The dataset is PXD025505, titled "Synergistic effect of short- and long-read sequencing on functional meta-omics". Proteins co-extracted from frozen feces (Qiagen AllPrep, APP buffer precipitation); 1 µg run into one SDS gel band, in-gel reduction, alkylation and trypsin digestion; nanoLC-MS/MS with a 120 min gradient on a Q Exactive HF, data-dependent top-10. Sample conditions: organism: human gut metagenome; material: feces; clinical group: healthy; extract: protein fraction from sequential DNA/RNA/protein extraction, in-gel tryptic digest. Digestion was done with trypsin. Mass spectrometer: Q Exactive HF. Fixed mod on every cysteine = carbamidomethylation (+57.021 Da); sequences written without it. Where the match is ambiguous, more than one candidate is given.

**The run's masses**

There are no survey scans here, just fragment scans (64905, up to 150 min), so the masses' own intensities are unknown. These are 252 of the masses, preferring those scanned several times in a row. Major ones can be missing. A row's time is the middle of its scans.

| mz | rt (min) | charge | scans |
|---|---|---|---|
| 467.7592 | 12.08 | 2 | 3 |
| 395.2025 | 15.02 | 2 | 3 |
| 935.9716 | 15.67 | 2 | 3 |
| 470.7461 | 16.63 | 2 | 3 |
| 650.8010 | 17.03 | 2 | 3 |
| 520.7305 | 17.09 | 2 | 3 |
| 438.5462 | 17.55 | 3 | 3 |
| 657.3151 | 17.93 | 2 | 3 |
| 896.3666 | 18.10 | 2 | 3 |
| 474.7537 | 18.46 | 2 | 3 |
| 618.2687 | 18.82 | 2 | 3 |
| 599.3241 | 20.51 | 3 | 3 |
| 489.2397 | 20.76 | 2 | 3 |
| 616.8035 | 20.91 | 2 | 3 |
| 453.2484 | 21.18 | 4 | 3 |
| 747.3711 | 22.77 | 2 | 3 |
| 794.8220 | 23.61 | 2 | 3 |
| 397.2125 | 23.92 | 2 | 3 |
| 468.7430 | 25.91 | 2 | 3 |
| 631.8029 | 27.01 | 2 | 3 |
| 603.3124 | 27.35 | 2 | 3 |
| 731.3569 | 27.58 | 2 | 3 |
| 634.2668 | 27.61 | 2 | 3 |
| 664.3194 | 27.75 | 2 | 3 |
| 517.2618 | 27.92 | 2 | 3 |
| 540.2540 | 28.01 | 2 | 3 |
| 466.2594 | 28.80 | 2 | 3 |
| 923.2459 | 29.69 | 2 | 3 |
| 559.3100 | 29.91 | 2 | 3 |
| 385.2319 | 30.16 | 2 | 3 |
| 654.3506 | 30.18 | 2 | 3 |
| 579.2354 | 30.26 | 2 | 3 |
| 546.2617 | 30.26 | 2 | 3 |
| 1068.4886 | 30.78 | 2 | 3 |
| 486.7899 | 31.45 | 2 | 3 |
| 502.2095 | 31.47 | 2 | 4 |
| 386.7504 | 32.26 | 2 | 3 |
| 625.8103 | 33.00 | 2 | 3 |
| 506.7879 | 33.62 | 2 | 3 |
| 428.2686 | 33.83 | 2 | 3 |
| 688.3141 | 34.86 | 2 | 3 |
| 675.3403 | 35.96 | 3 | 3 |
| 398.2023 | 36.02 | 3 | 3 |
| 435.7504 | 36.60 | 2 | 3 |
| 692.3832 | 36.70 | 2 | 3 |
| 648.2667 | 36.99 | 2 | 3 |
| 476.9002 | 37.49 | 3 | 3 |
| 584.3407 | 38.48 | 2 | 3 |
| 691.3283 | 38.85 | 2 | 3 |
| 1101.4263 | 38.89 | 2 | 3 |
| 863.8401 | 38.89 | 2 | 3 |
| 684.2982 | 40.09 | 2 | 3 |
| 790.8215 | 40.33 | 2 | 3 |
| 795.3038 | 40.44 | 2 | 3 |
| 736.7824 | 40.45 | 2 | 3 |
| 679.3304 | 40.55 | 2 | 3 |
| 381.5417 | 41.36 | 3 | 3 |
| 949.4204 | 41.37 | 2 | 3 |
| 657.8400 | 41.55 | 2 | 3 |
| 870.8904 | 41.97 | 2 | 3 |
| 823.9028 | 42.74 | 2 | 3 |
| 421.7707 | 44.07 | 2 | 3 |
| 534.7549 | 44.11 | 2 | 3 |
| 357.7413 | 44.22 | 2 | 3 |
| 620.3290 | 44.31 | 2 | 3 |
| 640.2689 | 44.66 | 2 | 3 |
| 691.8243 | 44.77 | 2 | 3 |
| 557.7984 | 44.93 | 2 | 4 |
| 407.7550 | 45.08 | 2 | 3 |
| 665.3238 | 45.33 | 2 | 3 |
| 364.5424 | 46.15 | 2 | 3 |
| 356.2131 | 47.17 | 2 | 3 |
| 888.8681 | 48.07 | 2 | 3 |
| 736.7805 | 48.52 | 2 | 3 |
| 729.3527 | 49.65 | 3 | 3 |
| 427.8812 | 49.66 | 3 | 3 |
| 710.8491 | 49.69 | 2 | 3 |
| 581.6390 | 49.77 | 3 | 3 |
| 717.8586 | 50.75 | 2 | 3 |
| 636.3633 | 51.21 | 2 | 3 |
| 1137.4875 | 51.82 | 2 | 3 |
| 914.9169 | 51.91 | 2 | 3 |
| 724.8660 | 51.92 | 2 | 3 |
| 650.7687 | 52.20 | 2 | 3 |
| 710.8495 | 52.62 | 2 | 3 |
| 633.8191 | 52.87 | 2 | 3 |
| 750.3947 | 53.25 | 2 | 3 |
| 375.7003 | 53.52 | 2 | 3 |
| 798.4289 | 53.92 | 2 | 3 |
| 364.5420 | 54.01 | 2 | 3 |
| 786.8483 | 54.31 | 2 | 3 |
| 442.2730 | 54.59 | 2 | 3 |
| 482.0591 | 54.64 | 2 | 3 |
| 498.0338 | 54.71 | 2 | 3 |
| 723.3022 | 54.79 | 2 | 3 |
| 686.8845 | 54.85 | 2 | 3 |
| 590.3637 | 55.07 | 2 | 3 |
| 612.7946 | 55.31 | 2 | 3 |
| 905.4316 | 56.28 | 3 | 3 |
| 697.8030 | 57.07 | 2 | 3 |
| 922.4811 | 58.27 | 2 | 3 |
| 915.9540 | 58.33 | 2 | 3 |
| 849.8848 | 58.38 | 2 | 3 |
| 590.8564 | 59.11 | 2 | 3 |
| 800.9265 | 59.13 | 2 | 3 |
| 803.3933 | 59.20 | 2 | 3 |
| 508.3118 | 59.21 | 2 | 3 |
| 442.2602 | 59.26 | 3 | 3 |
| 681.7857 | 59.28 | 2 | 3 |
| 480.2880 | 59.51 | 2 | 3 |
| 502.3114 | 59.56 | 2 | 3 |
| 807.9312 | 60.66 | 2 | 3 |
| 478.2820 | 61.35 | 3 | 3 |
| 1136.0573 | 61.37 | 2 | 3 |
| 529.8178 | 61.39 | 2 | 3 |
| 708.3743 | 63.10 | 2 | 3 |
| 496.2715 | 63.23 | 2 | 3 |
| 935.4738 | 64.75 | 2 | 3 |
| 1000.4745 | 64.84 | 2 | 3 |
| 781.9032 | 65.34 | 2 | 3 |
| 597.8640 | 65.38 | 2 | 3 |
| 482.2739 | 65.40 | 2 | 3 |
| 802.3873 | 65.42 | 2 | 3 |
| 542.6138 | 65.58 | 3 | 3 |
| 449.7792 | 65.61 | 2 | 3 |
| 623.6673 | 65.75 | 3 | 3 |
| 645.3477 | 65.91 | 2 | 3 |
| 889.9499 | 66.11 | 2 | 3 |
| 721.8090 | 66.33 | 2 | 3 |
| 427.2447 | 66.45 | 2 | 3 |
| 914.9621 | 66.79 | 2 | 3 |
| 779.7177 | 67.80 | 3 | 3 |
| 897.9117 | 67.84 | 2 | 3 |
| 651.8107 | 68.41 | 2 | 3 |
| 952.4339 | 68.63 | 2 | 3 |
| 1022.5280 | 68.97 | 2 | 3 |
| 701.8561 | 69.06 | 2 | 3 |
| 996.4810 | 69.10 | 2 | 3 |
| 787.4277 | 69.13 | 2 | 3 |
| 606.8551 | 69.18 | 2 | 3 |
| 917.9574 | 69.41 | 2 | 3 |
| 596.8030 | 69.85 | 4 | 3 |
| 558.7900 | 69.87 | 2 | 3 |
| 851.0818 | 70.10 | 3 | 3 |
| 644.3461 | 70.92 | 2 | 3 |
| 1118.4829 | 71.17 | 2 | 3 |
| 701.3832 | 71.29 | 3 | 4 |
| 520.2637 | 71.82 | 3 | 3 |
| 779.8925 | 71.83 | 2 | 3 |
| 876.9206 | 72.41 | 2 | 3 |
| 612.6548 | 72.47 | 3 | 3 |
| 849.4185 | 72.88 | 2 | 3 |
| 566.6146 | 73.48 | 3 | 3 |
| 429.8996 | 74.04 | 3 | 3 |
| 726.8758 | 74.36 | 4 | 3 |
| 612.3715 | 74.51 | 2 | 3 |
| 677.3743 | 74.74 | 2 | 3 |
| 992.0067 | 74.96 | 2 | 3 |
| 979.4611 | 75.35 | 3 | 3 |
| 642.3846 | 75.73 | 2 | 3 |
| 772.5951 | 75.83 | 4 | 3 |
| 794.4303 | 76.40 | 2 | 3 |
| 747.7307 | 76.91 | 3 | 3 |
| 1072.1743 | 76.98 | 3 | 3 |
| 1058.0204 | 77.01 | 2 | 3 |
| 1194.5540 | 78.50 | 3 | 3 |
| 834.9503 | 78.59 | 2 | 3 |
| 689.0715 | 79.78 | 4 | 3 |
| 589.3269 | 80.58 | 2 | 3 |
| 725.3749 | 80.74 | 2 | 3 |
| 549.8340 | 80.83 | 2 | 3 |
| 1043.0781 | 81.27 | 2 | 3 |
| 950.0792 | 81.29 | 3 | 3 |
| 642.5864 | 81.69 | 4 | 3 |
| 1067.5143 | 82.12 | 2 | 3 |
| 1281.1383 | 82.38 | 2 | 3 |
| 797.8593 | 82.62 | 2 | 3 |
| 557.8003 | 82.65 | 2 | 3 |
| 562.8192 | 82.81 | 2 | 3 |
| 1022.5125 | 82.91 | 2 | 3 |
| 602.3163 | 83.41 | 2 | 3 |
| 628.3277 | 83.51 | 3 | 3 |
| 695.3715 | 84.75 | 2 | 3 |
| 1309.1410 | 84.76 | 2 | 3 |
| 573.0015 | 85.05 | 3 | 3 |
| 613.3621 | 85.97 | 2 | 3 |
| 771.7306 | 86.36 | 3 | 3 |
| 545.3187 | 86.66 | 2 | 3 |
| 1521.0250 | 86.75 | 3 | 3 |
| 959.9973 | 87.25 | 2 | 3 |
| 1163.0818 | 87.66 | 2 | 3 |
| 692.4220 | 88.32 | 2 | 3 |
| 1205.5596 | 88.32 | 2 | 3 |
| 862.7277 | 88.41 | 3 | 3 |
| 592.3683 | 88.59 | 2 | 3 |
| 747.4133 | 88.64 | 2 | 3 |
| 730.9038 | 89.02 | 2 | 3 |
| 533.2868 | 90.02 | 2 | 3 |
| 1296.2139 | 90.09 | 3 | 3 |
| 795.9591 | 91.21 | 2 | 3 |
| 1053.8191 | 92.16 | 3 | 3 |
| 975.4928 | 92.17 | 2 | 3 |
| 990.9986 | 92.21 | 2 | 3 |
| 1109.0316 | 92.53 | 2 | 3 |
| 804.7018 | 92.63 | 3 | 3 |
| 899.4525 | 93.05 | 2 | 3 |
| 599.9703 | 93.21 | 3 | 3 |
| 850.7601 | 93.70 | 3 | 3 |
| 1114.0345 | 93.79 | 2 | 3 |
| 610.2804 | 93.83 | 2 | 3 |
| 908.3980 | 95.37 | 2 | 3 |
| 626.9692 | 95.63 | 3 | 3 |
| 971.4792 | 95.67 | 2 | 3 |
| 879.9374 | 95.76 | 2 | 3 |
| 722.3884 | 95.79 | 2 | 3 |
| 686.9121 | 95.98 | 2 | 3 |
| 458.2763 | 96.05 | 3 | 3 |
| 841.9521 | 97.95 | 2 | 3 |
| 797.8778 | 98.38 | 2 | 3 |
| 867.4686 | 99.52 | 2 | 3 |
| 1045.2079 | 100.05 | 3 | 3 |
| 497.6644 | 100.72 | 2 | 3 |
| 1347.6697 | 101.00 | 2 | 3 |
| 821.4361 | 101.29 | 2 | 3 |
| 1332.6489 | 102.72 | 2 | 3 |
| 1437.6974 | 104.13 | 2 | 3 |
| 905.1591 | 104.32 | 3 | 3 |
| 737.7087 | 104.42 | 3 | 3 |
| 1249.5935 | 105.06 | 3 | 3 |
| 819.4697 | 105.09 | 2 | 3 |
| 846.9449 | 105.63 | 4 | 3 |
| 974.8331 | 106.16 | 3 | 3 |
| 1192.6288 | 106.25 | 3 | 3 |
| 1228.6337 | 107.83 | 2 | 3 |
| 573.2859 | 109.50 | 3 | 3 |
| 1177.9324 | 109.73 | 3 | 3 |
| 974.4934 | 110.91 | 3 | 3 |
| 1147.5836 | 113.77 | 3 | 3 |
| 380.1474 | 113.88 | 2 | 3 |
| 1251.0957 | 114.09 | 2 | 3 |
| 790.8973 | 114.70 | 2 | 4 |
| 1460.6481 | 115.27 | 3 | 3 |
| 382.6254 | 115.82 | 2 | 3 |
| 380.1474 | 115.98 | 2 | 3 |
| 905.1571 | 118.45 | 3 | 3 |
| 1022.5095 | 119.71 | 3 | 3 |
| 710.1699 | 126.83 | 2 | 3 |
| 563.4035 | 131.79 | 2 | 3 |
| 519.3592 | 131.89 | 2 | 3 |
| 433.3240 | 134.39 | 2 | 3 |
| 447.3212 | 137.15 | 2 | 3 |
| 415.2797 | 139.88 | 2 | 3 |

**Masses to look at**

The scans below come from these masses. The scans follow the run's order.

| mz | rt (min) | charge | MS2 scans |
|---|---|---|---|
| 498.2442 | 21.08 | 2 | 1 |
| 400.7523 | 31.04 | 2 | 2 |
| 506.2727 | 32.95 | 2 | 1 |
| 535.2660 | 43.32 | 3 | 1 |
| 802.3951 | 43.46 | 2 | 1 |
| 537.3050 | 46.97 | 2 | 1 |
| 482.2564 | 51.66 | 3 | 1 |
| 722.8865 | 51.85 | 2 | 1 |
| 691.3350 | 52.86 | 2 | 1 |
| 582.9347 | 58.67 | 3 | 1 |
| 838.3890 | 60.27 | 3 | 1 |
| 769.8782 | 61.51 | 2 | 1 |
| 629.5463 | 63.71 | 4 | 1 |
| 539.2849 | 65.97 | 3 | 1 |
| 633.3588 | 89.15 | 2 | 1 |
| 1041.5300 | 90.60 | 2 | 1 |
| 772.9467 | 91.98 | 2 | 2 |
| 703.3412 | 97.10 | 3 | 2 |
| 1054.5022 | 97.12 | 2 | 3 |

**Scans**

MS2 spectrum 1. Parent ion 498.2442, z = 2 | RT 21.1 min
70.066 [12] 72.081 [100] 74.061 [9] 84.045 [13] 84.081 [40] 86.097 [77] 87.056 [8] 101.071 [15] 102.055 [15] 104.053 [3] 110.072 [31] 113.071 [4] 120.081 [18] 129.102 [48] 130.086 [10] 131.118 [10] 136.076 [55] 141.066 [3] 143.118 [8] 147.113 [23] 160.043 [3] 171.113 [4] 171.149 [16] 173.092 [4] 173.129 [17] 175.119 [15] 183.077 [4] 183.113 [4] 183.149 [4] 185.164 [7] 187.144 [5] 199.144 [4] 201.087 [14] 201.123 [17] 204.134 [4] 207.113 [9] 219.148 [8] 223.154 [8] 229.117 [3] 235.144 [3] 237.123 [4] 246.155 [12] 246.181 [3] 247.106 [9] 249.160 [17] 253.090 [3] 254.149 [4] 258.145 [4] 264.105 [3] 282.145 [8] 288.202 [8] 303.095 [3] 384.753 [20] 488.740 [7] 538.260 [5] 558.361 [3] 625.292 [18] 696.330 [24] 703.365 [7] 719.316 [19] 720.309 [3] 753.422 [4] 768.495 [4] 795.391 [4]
Fragment annotation: y1+ +R at 175.119, y2+ +A at 246.155, y4+ +YE at 538.260, y5+ +S at 625.292, y6+ +A at 696.330, y7+ +V at 795.391, b2+ +EA at 201.087, b2-H2O+ at 183.077, b3-H2O+ at 282.145, a1+ at 102.055, a2+ at 173.092, internal VAS at 258.145, Imm-V at 72.081, Imm-E-H2O at 84.045, Imm-Y at 136.076
Sequence: EAVASYEAR [99%]

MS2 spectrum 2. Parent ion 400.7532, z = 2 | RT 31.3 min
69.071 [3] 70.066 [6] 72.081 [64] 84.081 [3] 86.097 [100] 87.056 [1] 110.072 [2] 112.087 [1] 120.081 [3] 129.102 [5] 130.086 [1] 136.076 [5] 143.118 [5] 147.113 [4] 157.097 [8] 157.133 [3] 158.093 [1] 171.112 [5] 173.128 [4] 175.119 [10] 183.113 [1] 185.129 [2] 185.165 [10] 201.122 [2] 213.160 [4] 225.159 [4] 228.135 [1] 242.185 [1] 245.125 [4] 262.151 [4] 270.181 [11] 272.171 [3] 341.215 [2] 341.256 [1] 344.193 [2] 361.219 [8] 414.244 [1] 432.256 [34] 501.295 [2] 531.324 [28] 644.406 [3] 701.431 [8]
Fragment annotation: y1+ +R at 175.119, y2+ +S at 262.151, y3+ +V at 361.219, y4+ +A at 432.256, y5+ +V at 531.324, y6+ +I at 644.406, y7+ +G at 701.431, b2+ +VG at 157.097, b3+ +I at 270.181, y1-NH3+ at 158.093, y2-NH3+ at 245.125, y3-NH3+ at 344.193, y4-H2O+ at 414.244, a2+ at 129.102, a3+ at 242.185, internal GI-CO at 143.118, internal GI at 171.112, internal IV-CO at 185.165, internal IV at 213.160, internal GIVA at 341.215, Imm-V at 72.081, Imm-L/I at 86.097, Imm-R-NH3 at 112.087
Sequence: VGIVAVSR [99%]

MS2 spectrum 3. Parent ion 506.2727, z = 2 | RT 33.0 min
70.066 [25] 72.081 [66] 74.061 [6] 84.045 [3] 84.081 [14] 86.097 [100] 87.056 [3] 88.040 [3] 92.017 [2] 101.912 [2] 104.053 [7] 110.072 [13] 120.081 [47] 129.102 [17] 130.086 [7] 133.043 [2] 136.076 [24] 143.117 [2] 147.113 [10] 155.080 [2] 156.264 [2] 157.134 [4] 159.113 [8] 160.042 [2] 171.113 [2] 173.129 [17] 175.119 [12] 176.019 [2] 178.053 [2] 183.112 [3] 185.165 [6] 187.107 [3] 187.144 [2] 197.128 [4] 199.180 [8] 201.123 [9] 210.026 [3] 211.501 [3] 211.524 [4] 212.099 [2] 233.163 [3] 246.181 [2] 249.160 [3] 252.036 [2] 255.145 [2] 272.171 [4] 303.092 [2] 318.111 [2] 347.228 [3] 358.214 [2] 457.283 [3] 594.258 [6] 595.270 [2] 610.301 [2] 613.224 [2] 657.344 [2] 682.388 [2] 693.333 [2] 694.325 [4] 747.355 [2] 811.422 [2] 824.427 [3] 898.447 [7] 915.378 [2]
Fragment annotation: y1+ +K at 147.113, y2+ +V at 246.181, y3+ +T at 347.228, y7+ at 811.422, y8+ +S at 898.447, b2+ +IS at 201.123, y1-H2O+ at 129.102, y1-NH3+ at 130.086, b2-H2O+ at 183.112, a2+ at 173.129, Imm-V at 72.081, Imm-T at 74.061, Imm-K-NH3 at 84.081, Imm-L/I at 86.097, Imm-D at 88.040, Imm-Y at 136.076
Sequence: ISSDYVTVK [65%] / other [35%]

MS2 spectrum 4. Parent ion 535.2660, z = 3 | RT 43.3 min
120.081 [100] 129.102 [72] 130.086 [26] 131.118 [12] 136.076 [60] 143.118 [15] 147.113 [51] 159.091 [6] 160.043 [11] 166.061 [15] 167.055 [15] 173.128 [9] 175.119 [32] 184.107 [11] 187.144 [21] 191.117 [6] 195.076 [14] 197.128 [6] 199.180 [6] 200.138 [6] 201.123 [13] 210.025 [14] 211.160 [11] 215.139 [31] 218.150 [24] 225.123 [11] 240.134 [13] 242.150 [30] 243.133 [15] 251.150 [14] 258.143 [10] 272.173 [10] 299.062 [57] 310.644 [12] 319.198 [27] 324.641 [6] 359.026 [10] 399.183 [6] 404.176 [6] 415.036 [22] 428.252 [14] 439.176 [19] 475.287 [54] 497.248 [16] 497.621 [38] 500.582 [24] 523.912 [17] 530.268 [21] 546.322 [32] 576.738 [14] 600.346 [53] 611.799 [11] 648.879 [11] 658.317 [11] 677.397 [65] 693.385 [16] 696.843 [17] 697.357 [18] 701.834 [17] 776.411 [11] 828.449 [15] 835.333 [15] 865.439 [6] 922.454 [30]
Fragment annotation: y1+ +K at 147.113, y2+ +A at 218.150, y3+ +T at 319.198, y5+ +GV at 475.287, y6+ +A at 546.322, y7+ +F at 693.385, y9+ +GD at 865.439, y10+ +G at 922.454, y11++ +H at 530.268, y12++ +Y at 611.799, y14++ +GL at 696.843, y15+++ +P at 497.248, y1-H2O+ at 129.102, y1-NH3+ at 130.086, y2-H2O+ at 200.138, y2-NH3+ at 201.123, b2-NH3+ at 195.076, a2+ at 184.107, internal GVT-H2O at 240.134, internal GVT at 258.143, Imm-F at 120.081, Imm-Y at 136.076
Sequence: NPGLYHGGDFAGVTAK [99%]

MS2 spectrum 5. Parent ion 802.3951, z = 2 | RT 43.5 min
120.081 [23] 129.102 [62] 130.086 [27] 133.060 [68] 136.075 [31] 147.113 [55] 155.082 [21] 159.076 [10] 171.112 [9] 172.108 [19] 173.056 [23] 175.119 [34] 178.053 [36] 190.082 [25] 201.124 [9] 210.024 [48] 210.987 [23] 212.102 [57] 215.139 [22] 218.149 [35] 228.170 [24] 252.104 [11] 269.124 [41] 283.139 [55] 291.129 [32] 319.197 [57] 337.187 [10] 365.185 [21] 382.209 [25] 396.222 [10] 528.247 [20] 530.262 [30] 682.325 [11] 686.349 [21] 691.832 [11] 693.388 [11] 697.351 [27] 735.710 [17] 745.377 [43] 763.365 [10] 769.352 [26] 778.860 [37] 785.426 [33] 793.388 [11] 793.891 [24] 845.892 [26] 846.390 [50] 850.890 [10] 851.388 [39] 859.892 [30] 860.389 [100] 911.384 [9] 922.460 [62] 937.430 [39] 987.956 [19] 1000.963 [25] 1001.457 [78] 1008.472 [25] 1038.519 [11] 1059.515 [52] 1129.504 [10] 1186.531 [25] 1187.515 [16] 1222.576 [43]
Same neutral mass as scan 4, in a different charge state and at about the same time. The peaks in common include that scan's y1+, y2+, y3+, y7+, y10+ and y11++.
Fragment annotation: y1+ +K at 147.113, y2+ +A at 218.149, y3+ +T at 319.197, y7+ at 693.388, y10+ +GGD at 922.460, y11+ +H at 1059.515, y11++ at 530.262, y12+ +Y at 1222.576, y15++ +PGL at 745.377, b2+ +NP at 212.102, b3+ +G at 269.124, b4+ +L at 382.209, b6+ +YH at 682.325, b9+ +GGD at 911.384, b11+ +FA at 1129.504, b12+ +G at 1186.531, y1-H2O+ at 129.102, y1-NH3+ at 130.086, y2-NH3+ at 201.124, b4-NH3+ at 365.185, b5-NH3+ at 528.247, precursor-H2O++ at 793.388, precursor-NH3++ at 793.891, Imm-F at 120.081, Imm-Y at 136.075
Sequence: NPGLYHGGDFAGVTAK [99%]

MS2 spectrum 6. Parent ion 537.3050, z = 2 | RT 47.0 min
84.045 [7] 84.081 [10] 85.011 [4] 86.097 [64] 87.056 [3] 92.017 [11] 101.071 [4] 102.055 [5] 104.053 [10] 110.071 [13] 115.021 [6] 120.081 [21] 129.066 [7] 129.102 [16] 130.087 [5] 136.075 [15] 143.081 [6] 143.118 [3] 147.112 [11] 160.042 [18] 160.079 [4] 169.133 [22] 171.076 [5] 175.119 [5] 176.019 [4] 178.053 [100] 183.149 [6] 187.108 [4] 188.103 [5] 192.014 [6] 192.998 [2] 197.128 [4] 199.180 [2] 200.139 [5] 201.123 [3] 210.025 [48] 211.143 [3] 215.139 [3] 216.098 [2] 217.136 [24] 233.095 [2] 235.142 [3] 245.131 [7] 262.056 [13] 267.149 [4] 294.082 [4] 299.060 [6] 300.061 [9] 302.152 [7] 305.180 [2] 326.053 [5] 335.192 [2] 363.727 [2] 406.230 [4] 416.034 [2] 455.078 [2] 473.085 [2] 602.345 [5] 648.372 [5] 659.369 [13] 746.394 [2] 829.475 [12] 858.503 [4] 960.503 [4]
Fragment annotation: y1+ +K at 147.112, y3+ +SA at 305.180, y6+ +LMV at 648.372, y8+ +PI at 858.503, b2+ +NT at 216.098, y1-H2O+ at 129.102, y1-NH3+ at 130.087, y2-H2O+ at 200.139, y2-NH3+ at 201.123, a1+ at 87.056, a2+ at 188.103, Imm-K-NH3 at 84.081, Imm-L/I at 86.097, Imm-M at 104.053
Sequence: NTPILMVSAK [45%] / NTPIIMVSAK [45%]
These differ only by I and L, which have the same mass.

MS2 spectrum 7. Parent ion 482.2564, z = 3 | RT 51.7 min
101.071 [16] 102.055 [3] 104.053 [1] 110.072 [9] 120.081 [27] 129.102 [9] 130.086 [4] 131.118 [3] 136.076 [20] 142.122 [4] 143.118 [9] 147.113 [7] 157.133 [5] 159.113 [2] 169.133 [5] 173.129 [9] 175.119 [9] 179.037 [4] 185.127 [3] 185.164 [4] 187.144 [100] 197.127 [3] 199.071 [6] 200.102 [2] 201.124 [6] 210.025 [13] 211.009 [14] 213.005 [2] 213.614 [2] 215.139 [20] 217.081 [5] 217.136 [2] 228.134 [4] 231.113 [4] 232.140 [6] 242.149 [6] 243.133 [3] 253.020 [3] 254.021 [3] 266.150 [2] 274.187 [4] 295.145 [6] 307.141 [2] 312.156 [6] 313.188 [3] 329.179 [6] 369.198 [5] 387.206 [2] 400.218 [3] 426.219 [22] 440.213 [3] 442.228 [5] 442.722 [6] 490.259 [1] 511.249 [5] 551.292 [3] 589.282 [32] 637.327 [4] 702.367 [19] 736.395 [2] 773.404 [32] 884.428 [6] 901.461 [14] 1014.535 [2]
Fragment annotation: y1+ +R at 175.119, y2+ +G at 232.140, y3+ +H at 369.198, y4+ +G at 426.219, y4++ at 213.614, y5+ +Y at 589.282, y5++ at 295.145, y6+ +L at 702.367, y7+ +A at 773.404, y7++ at 387.206, y8+ +Q at 901.461, y10++ +SL at 551.292, b2+ +TL at 215.139, y8-NH3+ at 884.428, y8-NH3++ at 442.722, b2-H2O+ at 197.127, a2+ at 187.144, internal AL-CO at 157.133, internal SL-CO at 173.129, internal AL at 185.127, internal ES-H2O at 199.071, internal QA at 200.102, internal SL at 201.124, internal ES at 217.081, internal LQ at 242.149, internal LE at 243.133, internal LQA at 313.188, internal SLQ at 329.179, internal SLQA at 400.218, Imm-Q at 101.071, Imm-E at 102.055, Imm-H at 110.072, Imm-Y at 136.076
Sequence: TLESLQALYGHGR [99%]

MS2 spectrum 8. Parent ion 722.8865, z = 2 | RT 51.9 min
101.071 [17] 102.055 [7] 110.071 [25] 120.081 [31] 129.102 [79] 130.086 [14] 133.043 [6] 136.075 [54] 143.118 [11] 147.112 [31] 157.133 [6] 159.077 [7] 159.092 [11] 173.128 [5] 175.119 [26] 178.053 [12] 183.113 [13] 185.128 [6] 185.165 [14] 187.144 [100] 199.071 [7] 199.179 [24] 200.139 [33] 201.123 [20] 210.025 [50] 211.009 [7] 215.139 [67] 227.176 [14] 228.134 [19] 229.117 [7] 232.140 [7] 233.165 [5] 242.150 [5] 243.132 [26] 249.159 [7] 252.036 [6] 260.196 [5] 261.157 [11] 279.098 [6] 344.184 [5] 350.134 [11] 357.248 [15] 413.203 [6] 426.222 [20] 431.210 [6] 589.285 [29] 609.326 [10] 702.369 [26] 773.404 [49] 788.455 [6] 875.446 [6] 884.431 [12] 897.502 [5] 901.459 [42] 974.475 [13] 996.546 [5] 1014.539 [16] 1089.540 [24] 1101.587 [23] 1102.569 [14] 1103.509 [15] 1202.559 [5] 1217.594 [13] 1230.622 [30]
Same neutral mass as scan 7, in a different charge state and at about the same time. The peaks in common include that scan's b2+, y1+, y2+, y4+, y5+, y6+, y7+ and y8+.
Fragment annotation: y1+ +R at 175.119, y2+ +G at 232.140, y4+ +GH at 426.222, y5+ +Y at 589.285, y6+ +L at 702.369, y7+ +A at 773.404, y8+ +Q at 901.459, y9+ +L at 1014.539, y10+ +S at 1101.587, y11+ +E at 1230.622, b2+ +TL at 215.139, b3+ +E at 344.184, b4+ +S at 431.210, y8-NH3+ at 884.431, b4-H2O+ at 413.203, a2+ at 187.144, internal AL-CO at 157.133, internal SL-CO at 173.128, internal SL-H2O at 183.113, internal AL at 185.128, internal SL at 201.123, internal LQ at 242.150, internal LE at 243.132, Imm-Q at 101.071, Imm-E at 102.055, Imm-H at 110.071, Imm-Y at 136.075
Sequence: TLESLQALYGHGR [90%]

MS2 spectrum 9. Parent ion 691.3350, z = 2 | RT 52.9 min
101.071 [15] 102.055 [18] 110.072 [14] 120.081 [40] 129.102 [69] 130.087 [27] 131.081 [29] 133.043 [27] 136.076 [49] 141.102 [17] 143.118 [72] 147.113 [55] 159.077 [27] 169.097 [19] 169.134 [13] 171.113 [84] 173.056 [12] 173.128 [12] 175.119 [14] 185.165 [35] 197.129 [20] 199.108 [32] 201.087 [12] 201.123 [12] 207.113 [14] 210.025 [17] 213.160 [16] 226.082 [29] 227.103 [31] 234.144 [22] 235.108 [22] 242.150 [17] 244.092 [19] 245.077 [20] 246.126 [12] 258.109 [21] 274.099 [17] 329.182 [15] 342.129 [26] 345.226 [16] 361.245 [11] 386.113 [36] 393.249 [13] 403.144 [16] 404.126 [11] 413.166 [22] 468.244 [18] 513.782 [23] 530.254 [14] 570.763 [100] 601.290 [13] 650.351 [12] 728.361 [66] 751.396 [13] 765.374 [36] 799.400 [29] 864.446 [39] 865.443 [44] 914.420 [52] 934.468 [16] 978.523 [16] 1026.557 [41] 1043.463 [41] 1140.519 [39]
Fragment annotation: y1+ +K at 147.113, y3+ +FV at 393.249, y5+ +QE at 650.351, y6+ +D at 765.374, y7+ +V at 864.446, b2+ +EN at 244.092, b3+ +C at 404.126, y1-H2O+ at 129.102, y1-NH3+ at 130.087, b2-H2O+ at 226.082, b3-H2O+ at 386.113, a1+ at 102.055, Imm-Q at 101.071, Imm-F at 120.081, Imm-C(cam) at 133.043, y7+ 13C at 865.443
Sequence: ENCLVDQEFVK picked at isotope +1 [90%]

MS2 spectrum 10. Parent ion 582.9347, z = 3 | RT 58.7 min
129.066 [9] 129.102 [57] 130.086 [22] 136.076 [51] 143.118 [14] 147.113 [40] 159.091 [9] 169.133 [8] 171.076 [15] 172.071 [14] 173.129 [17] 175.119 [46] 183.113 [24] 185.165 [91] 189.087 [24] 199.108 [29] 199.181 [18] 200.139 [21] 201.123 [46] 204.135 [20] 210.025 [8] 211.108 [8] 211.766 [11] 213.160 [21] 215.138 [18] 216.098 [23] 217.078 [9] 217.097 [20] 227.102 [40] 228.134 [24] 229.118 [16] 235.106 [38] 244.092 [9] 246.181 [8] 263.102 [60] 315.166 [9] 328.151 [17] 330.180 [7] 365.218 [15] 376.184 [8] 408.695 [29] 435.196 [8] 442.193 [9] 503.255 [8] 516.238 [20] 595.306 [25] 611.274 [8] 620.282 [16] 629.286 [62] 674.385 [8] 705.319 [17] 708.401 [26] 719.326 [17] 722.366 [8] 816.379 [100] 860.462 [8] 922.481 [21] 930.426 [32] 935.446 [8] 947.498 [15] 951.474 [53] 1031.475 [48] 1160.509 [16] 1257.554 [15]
Fragment annotation: y1+ +R at 175.119, y3+ +ME at 435.196, y5+ +HF at 719.326, y6+ +P at 816.379, y6++ at 408.695, y7+ +N at 930.426, y8+ +T at 1031.475, y8++ at 516.238, y9+ +E at 1160.509, y10+ +P at 1257.554, y10++ at 629.286, b2+ +FD at 263.102, b3+ +L at 376.184, y10-H2O++ at 620.282, a2+ at 235.106, internal PET at 328.151, internal NPET at 442.193
Sequence: FDLNPETNPHFMER [99%]

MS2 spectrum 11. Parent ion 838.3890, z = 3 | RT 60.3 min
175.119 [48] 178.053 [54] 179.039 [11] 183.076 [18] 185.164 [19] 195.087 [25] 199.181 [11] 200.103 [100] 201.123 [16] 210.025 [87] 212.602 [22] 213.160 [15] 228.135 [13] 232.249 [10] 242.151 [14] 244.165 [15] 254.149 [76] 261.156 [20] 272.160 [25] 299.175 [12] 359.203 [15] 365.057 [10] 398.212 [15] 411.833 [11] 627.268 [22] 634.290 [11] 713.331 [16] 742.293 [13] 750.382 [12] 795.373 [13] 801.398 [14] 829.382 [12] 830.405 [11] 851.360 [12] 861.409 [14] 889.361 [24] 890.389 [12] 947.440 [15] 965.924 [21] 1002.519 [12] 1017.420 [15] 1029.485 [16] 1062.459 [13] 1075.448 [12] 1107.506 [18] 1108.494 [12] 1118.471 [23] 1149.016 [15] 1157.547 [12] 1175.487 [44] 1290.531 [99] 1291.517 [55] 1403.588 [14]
Fragment annotation: y2+ +NK at 261.156, y3+ +H at 398.212, y5+ +WE at 713.331, y7+ +AY at 947.440, y8+ +D at 1062.459, y19++ at 1157.547, b2+ +AQ at 200.103, b3+ +V at 299.175, y19-NH3++ at 1149.016, b2-NH3+ at 183.076, b19-NH3++ at 1118.471, internal GIT-H2O at 254.149, internal GIT at 272.160
Sequence: AQVN(+0.98)GITQHLCLDDAYWEHNK [45%] / AQVNGITQ(+0.98)HLCLDDAYWEHNK [35%] / AQVNGITQHLCLDDAYWEHNK picked at isotope +1 [10%]
The extra dalton could be deamidation or an isotope peak.

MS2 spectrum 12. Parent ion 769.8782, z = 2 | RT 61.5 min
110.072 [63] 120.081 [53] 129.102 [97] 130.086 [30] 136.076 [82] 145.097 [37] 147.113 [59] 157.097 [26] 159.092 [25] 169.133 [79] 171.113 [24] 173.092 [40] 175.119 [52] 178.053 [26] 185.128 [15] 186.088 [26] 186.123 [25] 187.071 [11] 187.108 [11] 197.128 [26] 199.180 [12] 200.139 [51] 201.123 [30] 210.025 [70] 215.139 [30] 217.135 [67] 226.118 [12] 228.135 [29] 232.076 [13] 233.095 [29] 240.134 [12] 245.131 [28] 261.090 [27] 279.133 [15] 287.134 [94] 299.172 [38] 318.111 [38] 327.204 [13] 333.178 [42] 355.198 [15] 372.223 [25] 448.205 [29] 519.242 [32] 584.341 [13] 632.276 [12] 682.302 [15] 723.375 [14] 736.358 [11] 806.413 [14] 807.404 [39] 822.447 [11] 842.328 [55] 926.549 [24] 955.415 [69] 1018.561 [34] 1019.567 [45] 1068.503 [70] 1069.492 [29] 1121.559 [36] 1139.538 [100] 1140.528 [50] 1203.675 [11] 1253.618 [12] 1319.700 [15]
Fragment annotation: y1+ +K at 147.113, y3+ +GE at 333.178, y4+ +D at 448.205, y5+ +A at 519.242, y6+ +Y at 682.302, y7+ +C at 842.328, y8+ +I at 955.415, y9+ +L at 1068.503, y10+ +A at 1139.538, b2+ +TA at 173.092, b3+ +N at 287.134, b6+ +IAL at 584.341, y1-H2O+ at 129.102, y1-NH3+ at 130.086, a2+ at 145.097, internal ANI at 299.172, Imm-Y at 136.076
Sequence: TANIALICYADGEK [99%]

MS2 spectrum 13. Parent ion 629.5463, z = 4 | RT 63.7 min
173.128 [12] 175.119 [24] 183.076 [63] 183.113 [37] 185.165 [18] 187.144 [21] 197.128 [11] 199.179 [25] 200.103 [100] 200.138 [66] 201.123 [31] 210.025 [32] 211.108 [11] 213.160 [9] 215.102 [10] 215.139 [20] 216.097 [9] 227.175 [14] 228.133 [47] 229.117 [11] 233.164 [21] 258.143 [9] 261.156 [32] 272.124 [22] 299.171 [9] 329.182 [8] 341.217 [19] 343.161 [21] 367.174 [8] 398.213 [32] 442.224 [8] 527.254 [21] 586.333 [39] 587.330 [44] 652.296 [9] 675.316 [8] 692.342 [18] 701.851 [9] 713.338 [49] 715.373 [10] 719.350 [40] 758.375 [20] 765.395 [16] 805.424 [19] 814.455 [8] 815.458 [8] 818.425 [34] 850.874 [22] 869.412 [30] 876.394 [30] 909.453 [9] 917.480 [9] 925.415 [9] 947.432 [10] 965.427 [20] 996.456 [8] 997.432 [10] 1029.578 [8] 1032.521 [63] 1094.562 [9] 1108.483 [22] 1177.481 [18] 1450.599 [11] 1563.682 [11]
Fragment annotation: y2+ +NK at 261.156, y3+ +H at 398.213, y4+ +E at 527.254, y5+ +W at 713.338, y6+ +Y at 876.394, y7+ +A at 947.432, y9+ +DD at 1177.481, y11+ +CL at 1450.599, y12+ +L at 1563.682, y13++ +H at 850.874, y15++ +TQ at 965.427, b2+ +AQ at 200.103, b3+ +V at 299.171, b2-NH3+ at 183.076, internal VN(+0.98)G at 272.124, internal QVN(+0.98) at 343.161, internal TQH at 367.174
Sequence: AQVN(+0.98)GITQHLCLDDAYWEHNK picked at isotope +2 [85%] / other [15%]

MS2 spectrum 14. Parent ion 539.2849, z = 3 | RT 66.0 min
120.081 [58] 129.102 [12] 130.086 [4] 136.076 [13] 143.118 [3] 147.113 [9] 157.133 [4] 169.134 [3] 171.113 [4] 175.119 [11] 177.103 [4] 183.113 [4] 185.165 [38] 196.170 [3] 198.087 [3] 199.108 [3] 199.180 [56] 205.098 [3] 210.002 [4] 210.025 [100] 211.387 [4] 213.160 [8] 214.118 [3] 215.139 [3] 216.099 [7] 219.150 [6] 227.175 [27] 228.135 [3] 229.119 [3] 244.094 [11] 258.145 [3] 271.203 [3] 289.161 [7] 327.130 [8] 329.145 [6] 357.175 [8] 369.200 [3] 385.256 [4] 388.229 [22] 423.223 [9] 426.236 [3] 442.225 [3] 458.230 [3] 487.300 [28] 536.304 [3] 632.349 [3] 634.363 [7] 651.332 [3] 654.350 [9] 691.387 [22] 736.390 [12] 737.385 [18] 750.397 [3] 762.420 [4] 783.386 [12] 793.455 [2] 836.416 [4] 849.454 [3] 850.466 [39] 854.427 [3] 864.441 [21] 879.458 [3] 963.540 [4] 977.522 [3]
Fragment annotation: y1+ +R at 175.119, y2+ +N at 289.161, y3+ +V at 388.229, y4+ +V at 487.300, y5+ +F at 634.363, y6+ +G at 691.387, y7+ +A at 762.420, b2+ +TP at 199.108, b4+ +VQ at 426.236, b6+ +VE at 654.350, b7+ +E at 783.386, b8+ +A at 854.427, y12-NH3++ at 651.332, b8-H2O+ at 836.416, a2+ at 171.113, internal EAAG at 329.145, internal QVE at 357.175, Imm-F at 120.081
Sequence: TPVQVEEAAGFVVNR [99%]

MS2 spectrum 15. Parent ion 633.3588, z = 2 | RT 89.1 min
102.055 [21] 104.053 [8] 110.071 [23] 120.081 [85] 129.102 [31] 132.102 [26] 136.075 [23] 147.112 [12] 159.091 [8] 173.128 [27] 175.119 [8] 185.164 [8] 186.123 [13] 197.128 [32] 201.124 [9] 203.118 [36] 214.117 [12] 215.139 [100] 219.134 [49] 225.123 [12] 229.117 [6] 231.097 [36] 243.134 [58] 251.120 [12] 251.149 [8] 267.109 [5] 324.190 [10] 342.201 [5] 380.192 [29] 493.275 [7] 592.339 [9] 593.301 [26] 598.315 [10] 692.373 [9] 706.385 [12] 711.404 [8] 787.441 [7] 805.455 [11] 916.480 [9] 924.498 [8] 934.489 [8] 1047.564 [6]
Fragment annotation: y1+ +I at 132.102, y2+ +S at 219.134, y5+ +HEL at 598.315, y6+ +L at 711.404, y8+ +NV at 924.498, b2+ +EL at 243.134, b3+ +V at 342.201, b7+ at 805.455, b8+ +E at 934.489, b9+ +L at 1047.564, y2-H2O+ at 201.124, b2-H2O+ at 225.123, b3-H2O+ at 324.190, b7-H2O+ at 787.441, b8-H2O+ at 916.480, a1+ at 102.055, a2+ at 215.139, internal VN-CO at 186.123, internal VN at 214.117, internal LH at 251.149, internal HE at 267.109, internal LHE at 380.192, internal LHEL at 493.275, Imm-H at 110.071
Sequence: ELVNVLHELSI [99%]

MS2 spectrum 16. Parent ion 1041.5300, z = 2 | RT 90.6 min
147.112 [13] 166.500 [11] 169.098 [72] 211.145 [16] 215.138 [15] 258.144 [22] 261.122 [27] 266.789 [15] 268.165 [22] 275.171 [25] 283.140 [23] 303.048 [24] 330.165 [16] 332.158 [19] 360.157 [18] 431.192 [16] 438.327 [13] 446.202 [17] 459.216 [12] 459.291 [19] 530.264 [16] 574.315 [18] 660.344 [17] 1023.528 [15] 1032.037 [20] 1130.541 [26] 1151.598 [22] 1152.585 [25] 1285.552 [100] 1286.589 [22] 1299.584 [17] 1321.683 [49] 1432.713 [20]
Fragment annotation: y1+ +K at 147.112, y2+ +Q at 275.171, y4+ +AI at 459.291, y5+ +D at 574.315, y10+ at 1151.598, y12+ +GL at 1321.683, b2+ +YP at 261.122, b3+ +A at 332.158, b4+ +N at 446.202, y2-NH3+ at 258.144, precursor-H2O++ at 1032.037, internal PAN at 283.140, internal TLD at 330.165
Sequence: YPANWKGLSFETLDAIQK picked at isotope +1 [45%] / YPAN(+0.98)WKGLSFETLDAIQK [45%]
The extra dalton could be deamidation or an isotope peak.

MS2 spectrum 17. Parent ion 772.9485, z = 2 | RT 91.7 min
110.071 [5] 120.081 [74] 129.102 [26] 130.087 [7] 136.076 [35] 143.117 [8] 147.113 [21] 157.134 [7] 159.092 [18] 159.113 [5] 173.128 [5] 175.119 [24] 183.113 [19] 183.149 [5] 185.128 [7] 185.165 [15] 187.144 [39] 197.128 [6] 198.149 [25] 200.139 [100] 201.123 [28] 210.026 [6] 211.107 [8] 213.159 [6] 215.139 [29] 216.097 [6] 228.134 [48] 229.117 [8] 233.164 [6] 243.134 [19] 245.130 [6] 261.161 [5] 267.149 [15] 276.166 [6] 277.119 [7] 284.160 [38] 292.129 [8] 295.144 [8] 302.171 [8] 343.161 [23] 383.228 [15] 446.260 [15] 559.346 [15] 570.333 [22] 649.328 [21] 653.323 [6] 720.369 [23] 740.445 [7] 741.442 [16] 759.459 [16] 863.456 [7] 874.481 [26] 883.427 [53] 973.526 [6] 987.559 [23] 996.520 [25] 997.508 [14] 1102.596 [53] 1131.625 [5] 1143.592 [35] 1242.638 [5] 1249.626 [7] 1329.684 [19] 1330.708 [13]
Fragment annotation: none made
Sequence: unassigned

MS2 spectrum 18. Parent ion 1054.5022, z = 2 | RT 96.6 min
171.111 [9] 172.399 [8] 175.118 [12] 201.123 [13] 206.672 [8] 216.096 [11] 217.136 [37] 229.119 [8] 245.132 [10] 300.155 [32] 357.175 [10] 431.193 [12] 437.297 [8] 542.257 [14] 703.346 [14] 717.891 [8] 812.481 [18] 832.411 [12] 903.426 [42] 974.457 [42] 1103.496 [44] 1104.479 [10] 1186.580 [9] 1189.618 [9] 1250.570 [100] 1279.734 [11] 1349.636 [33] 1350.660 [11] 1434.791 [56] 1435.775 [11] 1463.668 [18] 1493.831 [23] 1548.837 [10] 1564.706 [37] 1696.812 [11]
Fragment annotation: y1+ +R at 175.118, y7+ at 703.346, y9+ +AE at 903.426, y10+ +A at 974.457, y11+ +E at 1103.496, y12+ +F at 1250.570, y13+ +V at 1349.636, y14+ +N at 1463.668, y15+ +T at 1564.706, b2+ +MI at 245.132, b4+ +EG at 431.193, a2+ at 217.136, internal GL at 171.111, internal TN at 216.096, internal IEG at 300.155
Sequence: MIEGLTNVFEAAENAANSAR [90%]

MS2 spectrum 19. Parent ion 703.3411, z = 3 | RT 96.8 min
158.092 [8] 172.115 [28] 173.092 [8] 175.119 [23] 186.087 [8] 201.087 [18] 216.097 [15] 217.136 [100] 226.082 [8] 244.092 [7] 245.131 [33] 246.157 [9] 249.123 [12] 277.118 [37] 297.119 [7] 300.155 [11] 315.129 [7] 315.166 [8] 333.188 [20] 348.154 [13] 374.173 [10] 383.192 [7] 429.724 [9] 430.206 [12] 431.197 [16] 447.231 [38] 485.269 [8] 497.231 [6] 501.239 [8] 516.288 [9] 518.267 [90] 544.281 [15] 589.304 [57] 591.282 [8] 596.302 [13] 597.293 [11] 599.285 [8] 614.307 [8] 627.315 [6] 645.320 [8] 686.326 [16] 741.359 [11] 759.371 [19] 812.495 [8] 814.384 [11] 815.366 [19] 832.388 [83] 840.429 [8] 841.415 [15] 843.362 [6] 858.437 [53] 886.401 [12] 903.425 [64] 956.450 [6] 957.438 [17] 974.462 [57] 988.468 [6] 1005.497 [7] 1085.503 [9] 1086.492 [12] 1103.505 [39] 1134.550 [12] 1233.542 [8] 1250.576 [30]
Same neutral mass as scan 18, in a different charge state and at about the same time. The peaks in common include scan 18's b2+, b4+, y1+, y9+, y10+, y11+ and y12+.
Fragment annotation: y1+ +R at 175.119, y2+ +A at 246.157, y3+ +S at 333.188, y4+ +N at 447.231, y5+ +A at 518.267, y6+ +A at 589.304, y8+ +EN at 832.388, y9+ +A at 903.425, y10+ +A at 974.462, y11+ +E at 1103.505, y12+ +F at 1250.576, b2+ +MI at 245.131, b3+ +E at 374.173, b4+ +G at 431.197, b5+ +L at 544.281, b7+ +TN at 759.371, b8+ +V at 858.437, b9+ +F at 1005.497, b10+ +E at 1134.550, y1-NH3+ at 158.092, y4-NH3+ at 430.206, y5-NH3+ at 501.239, y7-NH3+ at 686.326, y8-H2O+ at 814.384, y8-NH3+ at 815.366, y9-NH3+ at 886.401, y10-H2O+ at 956.450, y10-NH3+ at 957.438, y11-H2O+ at 1085.503, y12-NH3+ at 1233.542, b6-H2O+ at 627.315, b7-H2O+ at 741.359, b8-H2O+ at 840.429, b8-NH3+ at 841.415, a2+ at 217.136, internal EA-CO at 173.092, internal NA at 186.087, internal EA at 201.087, internal TN at 216.097, internal EN-H2O at 226.082, internal EN at 244.092, internal FE-CO at 249.123, internal FE at 277.118, internal AEN-H2O at 297.119, internal IEG at 300.155, internal AEN at 315.129, internal TNV at 315.166, internal FEA at 348.154
Sequence: MIEGLTNVFEAAENAANSAR [99%]

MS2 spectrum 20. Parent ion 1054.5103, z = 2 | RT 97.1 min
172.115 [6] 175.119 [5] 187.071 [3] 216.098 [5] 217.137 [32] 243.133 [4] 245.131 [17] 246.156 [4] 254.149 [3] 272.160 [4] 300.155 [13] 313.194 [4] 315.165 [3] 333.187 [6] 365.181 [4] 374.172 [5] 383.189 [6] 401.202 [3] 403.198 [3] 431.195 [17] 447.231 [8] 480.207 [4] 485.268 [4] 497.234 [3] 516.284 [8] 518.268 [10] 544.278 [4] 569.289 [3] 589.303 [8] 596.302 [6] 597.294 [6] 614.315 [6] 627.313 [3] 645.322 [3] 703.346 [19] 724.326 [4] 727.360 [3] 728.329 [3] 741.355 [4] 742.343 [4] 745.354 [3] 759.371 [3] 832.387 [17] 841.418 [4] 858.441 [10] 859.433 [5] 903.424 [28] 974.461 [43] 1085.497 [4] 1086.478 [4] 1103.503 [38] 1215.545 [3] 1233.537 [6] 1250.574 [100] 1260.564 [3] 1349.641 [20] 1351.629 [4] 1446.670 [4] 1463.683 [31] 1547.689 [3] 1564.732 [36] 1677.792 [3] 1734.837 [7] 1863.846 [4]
The same neutral mass as scan 19, at another charge and at about the same time. The peaks in common include scan 19's y4+, y5+, y6+, y8+, y9+, y10+, y11+ and y12+.
Fragment annotation: y1+ +R at 175.119, y2+ +A at 246.156, y3+ +S at 333.187, y4+ +N at 447.231, y5+ +A at 518.268, y6+ +A at 589.303, y7+ +N at 703.346, y8+ +E at 832.387, y9+ +A at 903.424, y10+ +A at 974.461, y11+ +E at 1103.503, y12+ +F at 1250.574, y13+ +V at 1349.641, y14+ +N at 1463.683, y15+ +T at 1564.732, y17+ +GL at 1734.837, b2+ +MI at 245.131, b3+ +E at 374.172, b4+ +G at 431.195, b5+ +L at 544.278, b6+ +T at 645.322, b7+ +N at 759.371, b8+ +V at 858.441, y11-H2O+ at 1085.497, y11-NH3+ at 1086.478, y12-NH3+ at 1233.537, b6-H2O+ at 627.313, b7-H2O+ at 741.355, b7-NH3+ at 742.343, b8-NH3+ at 841.418, a2+ at 217.137, a4+ at 403.198, a5+ at 516.284, internal EG at 187.071, internal TN at 216.098, internal IE at 243.133, internal GLT-H2O at 254.149, internal GLT at 272.160, internal IEG at 300.155, internal TNV at 315.165, internal EGLT at 401.202
Sequence: MIEGLTNVFEAAENAANSAR [99%]

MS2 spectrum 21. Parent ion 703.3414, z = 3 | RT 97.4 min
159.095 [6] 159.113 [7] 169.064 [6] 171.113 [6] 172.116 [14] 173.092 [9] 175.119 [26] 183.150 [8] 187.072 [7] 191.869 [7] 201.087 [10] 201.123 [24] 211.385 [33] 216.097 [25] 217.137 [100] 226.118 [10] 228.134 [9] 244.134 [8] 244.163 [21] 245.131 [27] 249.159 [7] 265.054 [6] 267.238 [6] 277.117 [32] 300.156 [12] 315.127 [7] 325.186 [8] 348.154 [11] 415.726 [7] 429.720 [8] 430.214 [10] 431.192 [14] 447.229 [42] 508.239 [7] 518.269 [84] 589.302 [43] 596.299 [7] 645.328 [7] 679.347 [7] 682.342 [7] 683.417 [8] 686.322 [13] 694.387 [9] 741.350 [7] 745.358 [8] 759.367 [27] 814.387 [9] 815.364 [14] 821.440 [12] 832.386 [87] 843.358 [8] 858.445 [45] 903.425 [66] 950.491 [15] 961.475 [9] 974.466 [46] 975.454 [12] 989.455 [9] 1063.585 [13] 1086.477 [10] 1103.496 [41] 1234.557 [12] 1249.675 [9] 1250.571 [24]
Same precursor as scan 19. Shared peaks include that scan's y4+, y5+, y6+, y8+, y9+, y10+, y11+ and y12+.
Fragment annotation: y1+ +R at 175.119, y4+ +NSA at 447.229, y5+ +A at 518.269, y6+ +A at 589.302, y8+ +EN at 832.386, y9+ +A at 903.425, y10+ +A at 974.466, y11+ +E at 1103.496, y12+ +F at 1250.571, b2+ +MI at 245.131, b4+ +EG at 431.192, b6+ +LT at 645.328, b7+ +N at 759.367, b8+ +V at 858.445, y7-NH3+ at 686.322, y8-H2O+ at 814.387, y8-NH3+ at 815.364, y11-NH3+ at 1086.477, b7-H2O+ at 741.350, a2+ at 217.137, internal GL at 171.113, internal EA-CO at 173.092, internal EG at 187.072, internal EA at 201.087, internal TN at 216.097, internal FE at 277.117, internal IEG at 300.156, internal AEN at 315.127, internal FEA at 348.154
Sequence: MIEGLTNVFEAAENAANSAR [99%]

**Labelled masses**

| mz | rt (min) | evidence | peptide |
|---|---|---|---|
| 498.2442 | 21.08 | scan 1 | EAVASYEAR |
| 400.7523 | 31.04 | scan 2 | VGIVAVSR |
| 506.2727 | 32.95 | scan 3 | ISSDYVTVK (uncertain) |
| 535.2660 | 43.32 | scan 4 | NPGLYHGGDFAGVTAK |
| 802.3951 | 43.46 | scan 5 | NPGLYHGGDFAGVTAK |
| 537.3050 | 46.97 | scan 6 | NTPILMVSAK (I or L uncertain) |
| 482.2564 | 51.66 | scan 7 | TLESLQALYGHGR |
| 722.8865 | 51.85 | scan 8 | TLESLQALYGHGR |
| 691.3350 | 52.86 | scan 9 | ENCLVDQEFVK picked at isotope +1 |
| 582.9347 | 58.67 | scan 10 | FDLNPETNPHFMER |
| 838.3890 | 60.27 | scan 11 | AQVN(+0.98)GITQHLCLDDAYWEHNK (uncertain) |
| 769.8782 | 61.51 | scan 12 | TANIALICYADGEK |
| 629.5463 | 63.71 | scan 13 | AQVN(+0.98)GITQHLCLDDAYWEHNK picked at isotope +2 |
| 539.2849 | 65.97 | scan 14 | TPVQVEEAAGFVVNR |
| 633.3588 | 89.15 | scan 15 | ELVNVLHELSI |
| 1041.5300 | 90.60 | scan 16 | YPANWKGLSFETLDAIQK picked at isotope +1 (uncertain) |
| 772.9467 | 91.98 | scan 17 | unknown |
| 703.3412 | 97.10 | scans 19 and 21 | MIEGLTNVFEAAENAANSAR |
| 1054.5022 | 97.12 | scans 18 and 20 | MIEGLTNVFEAAENAANSAR |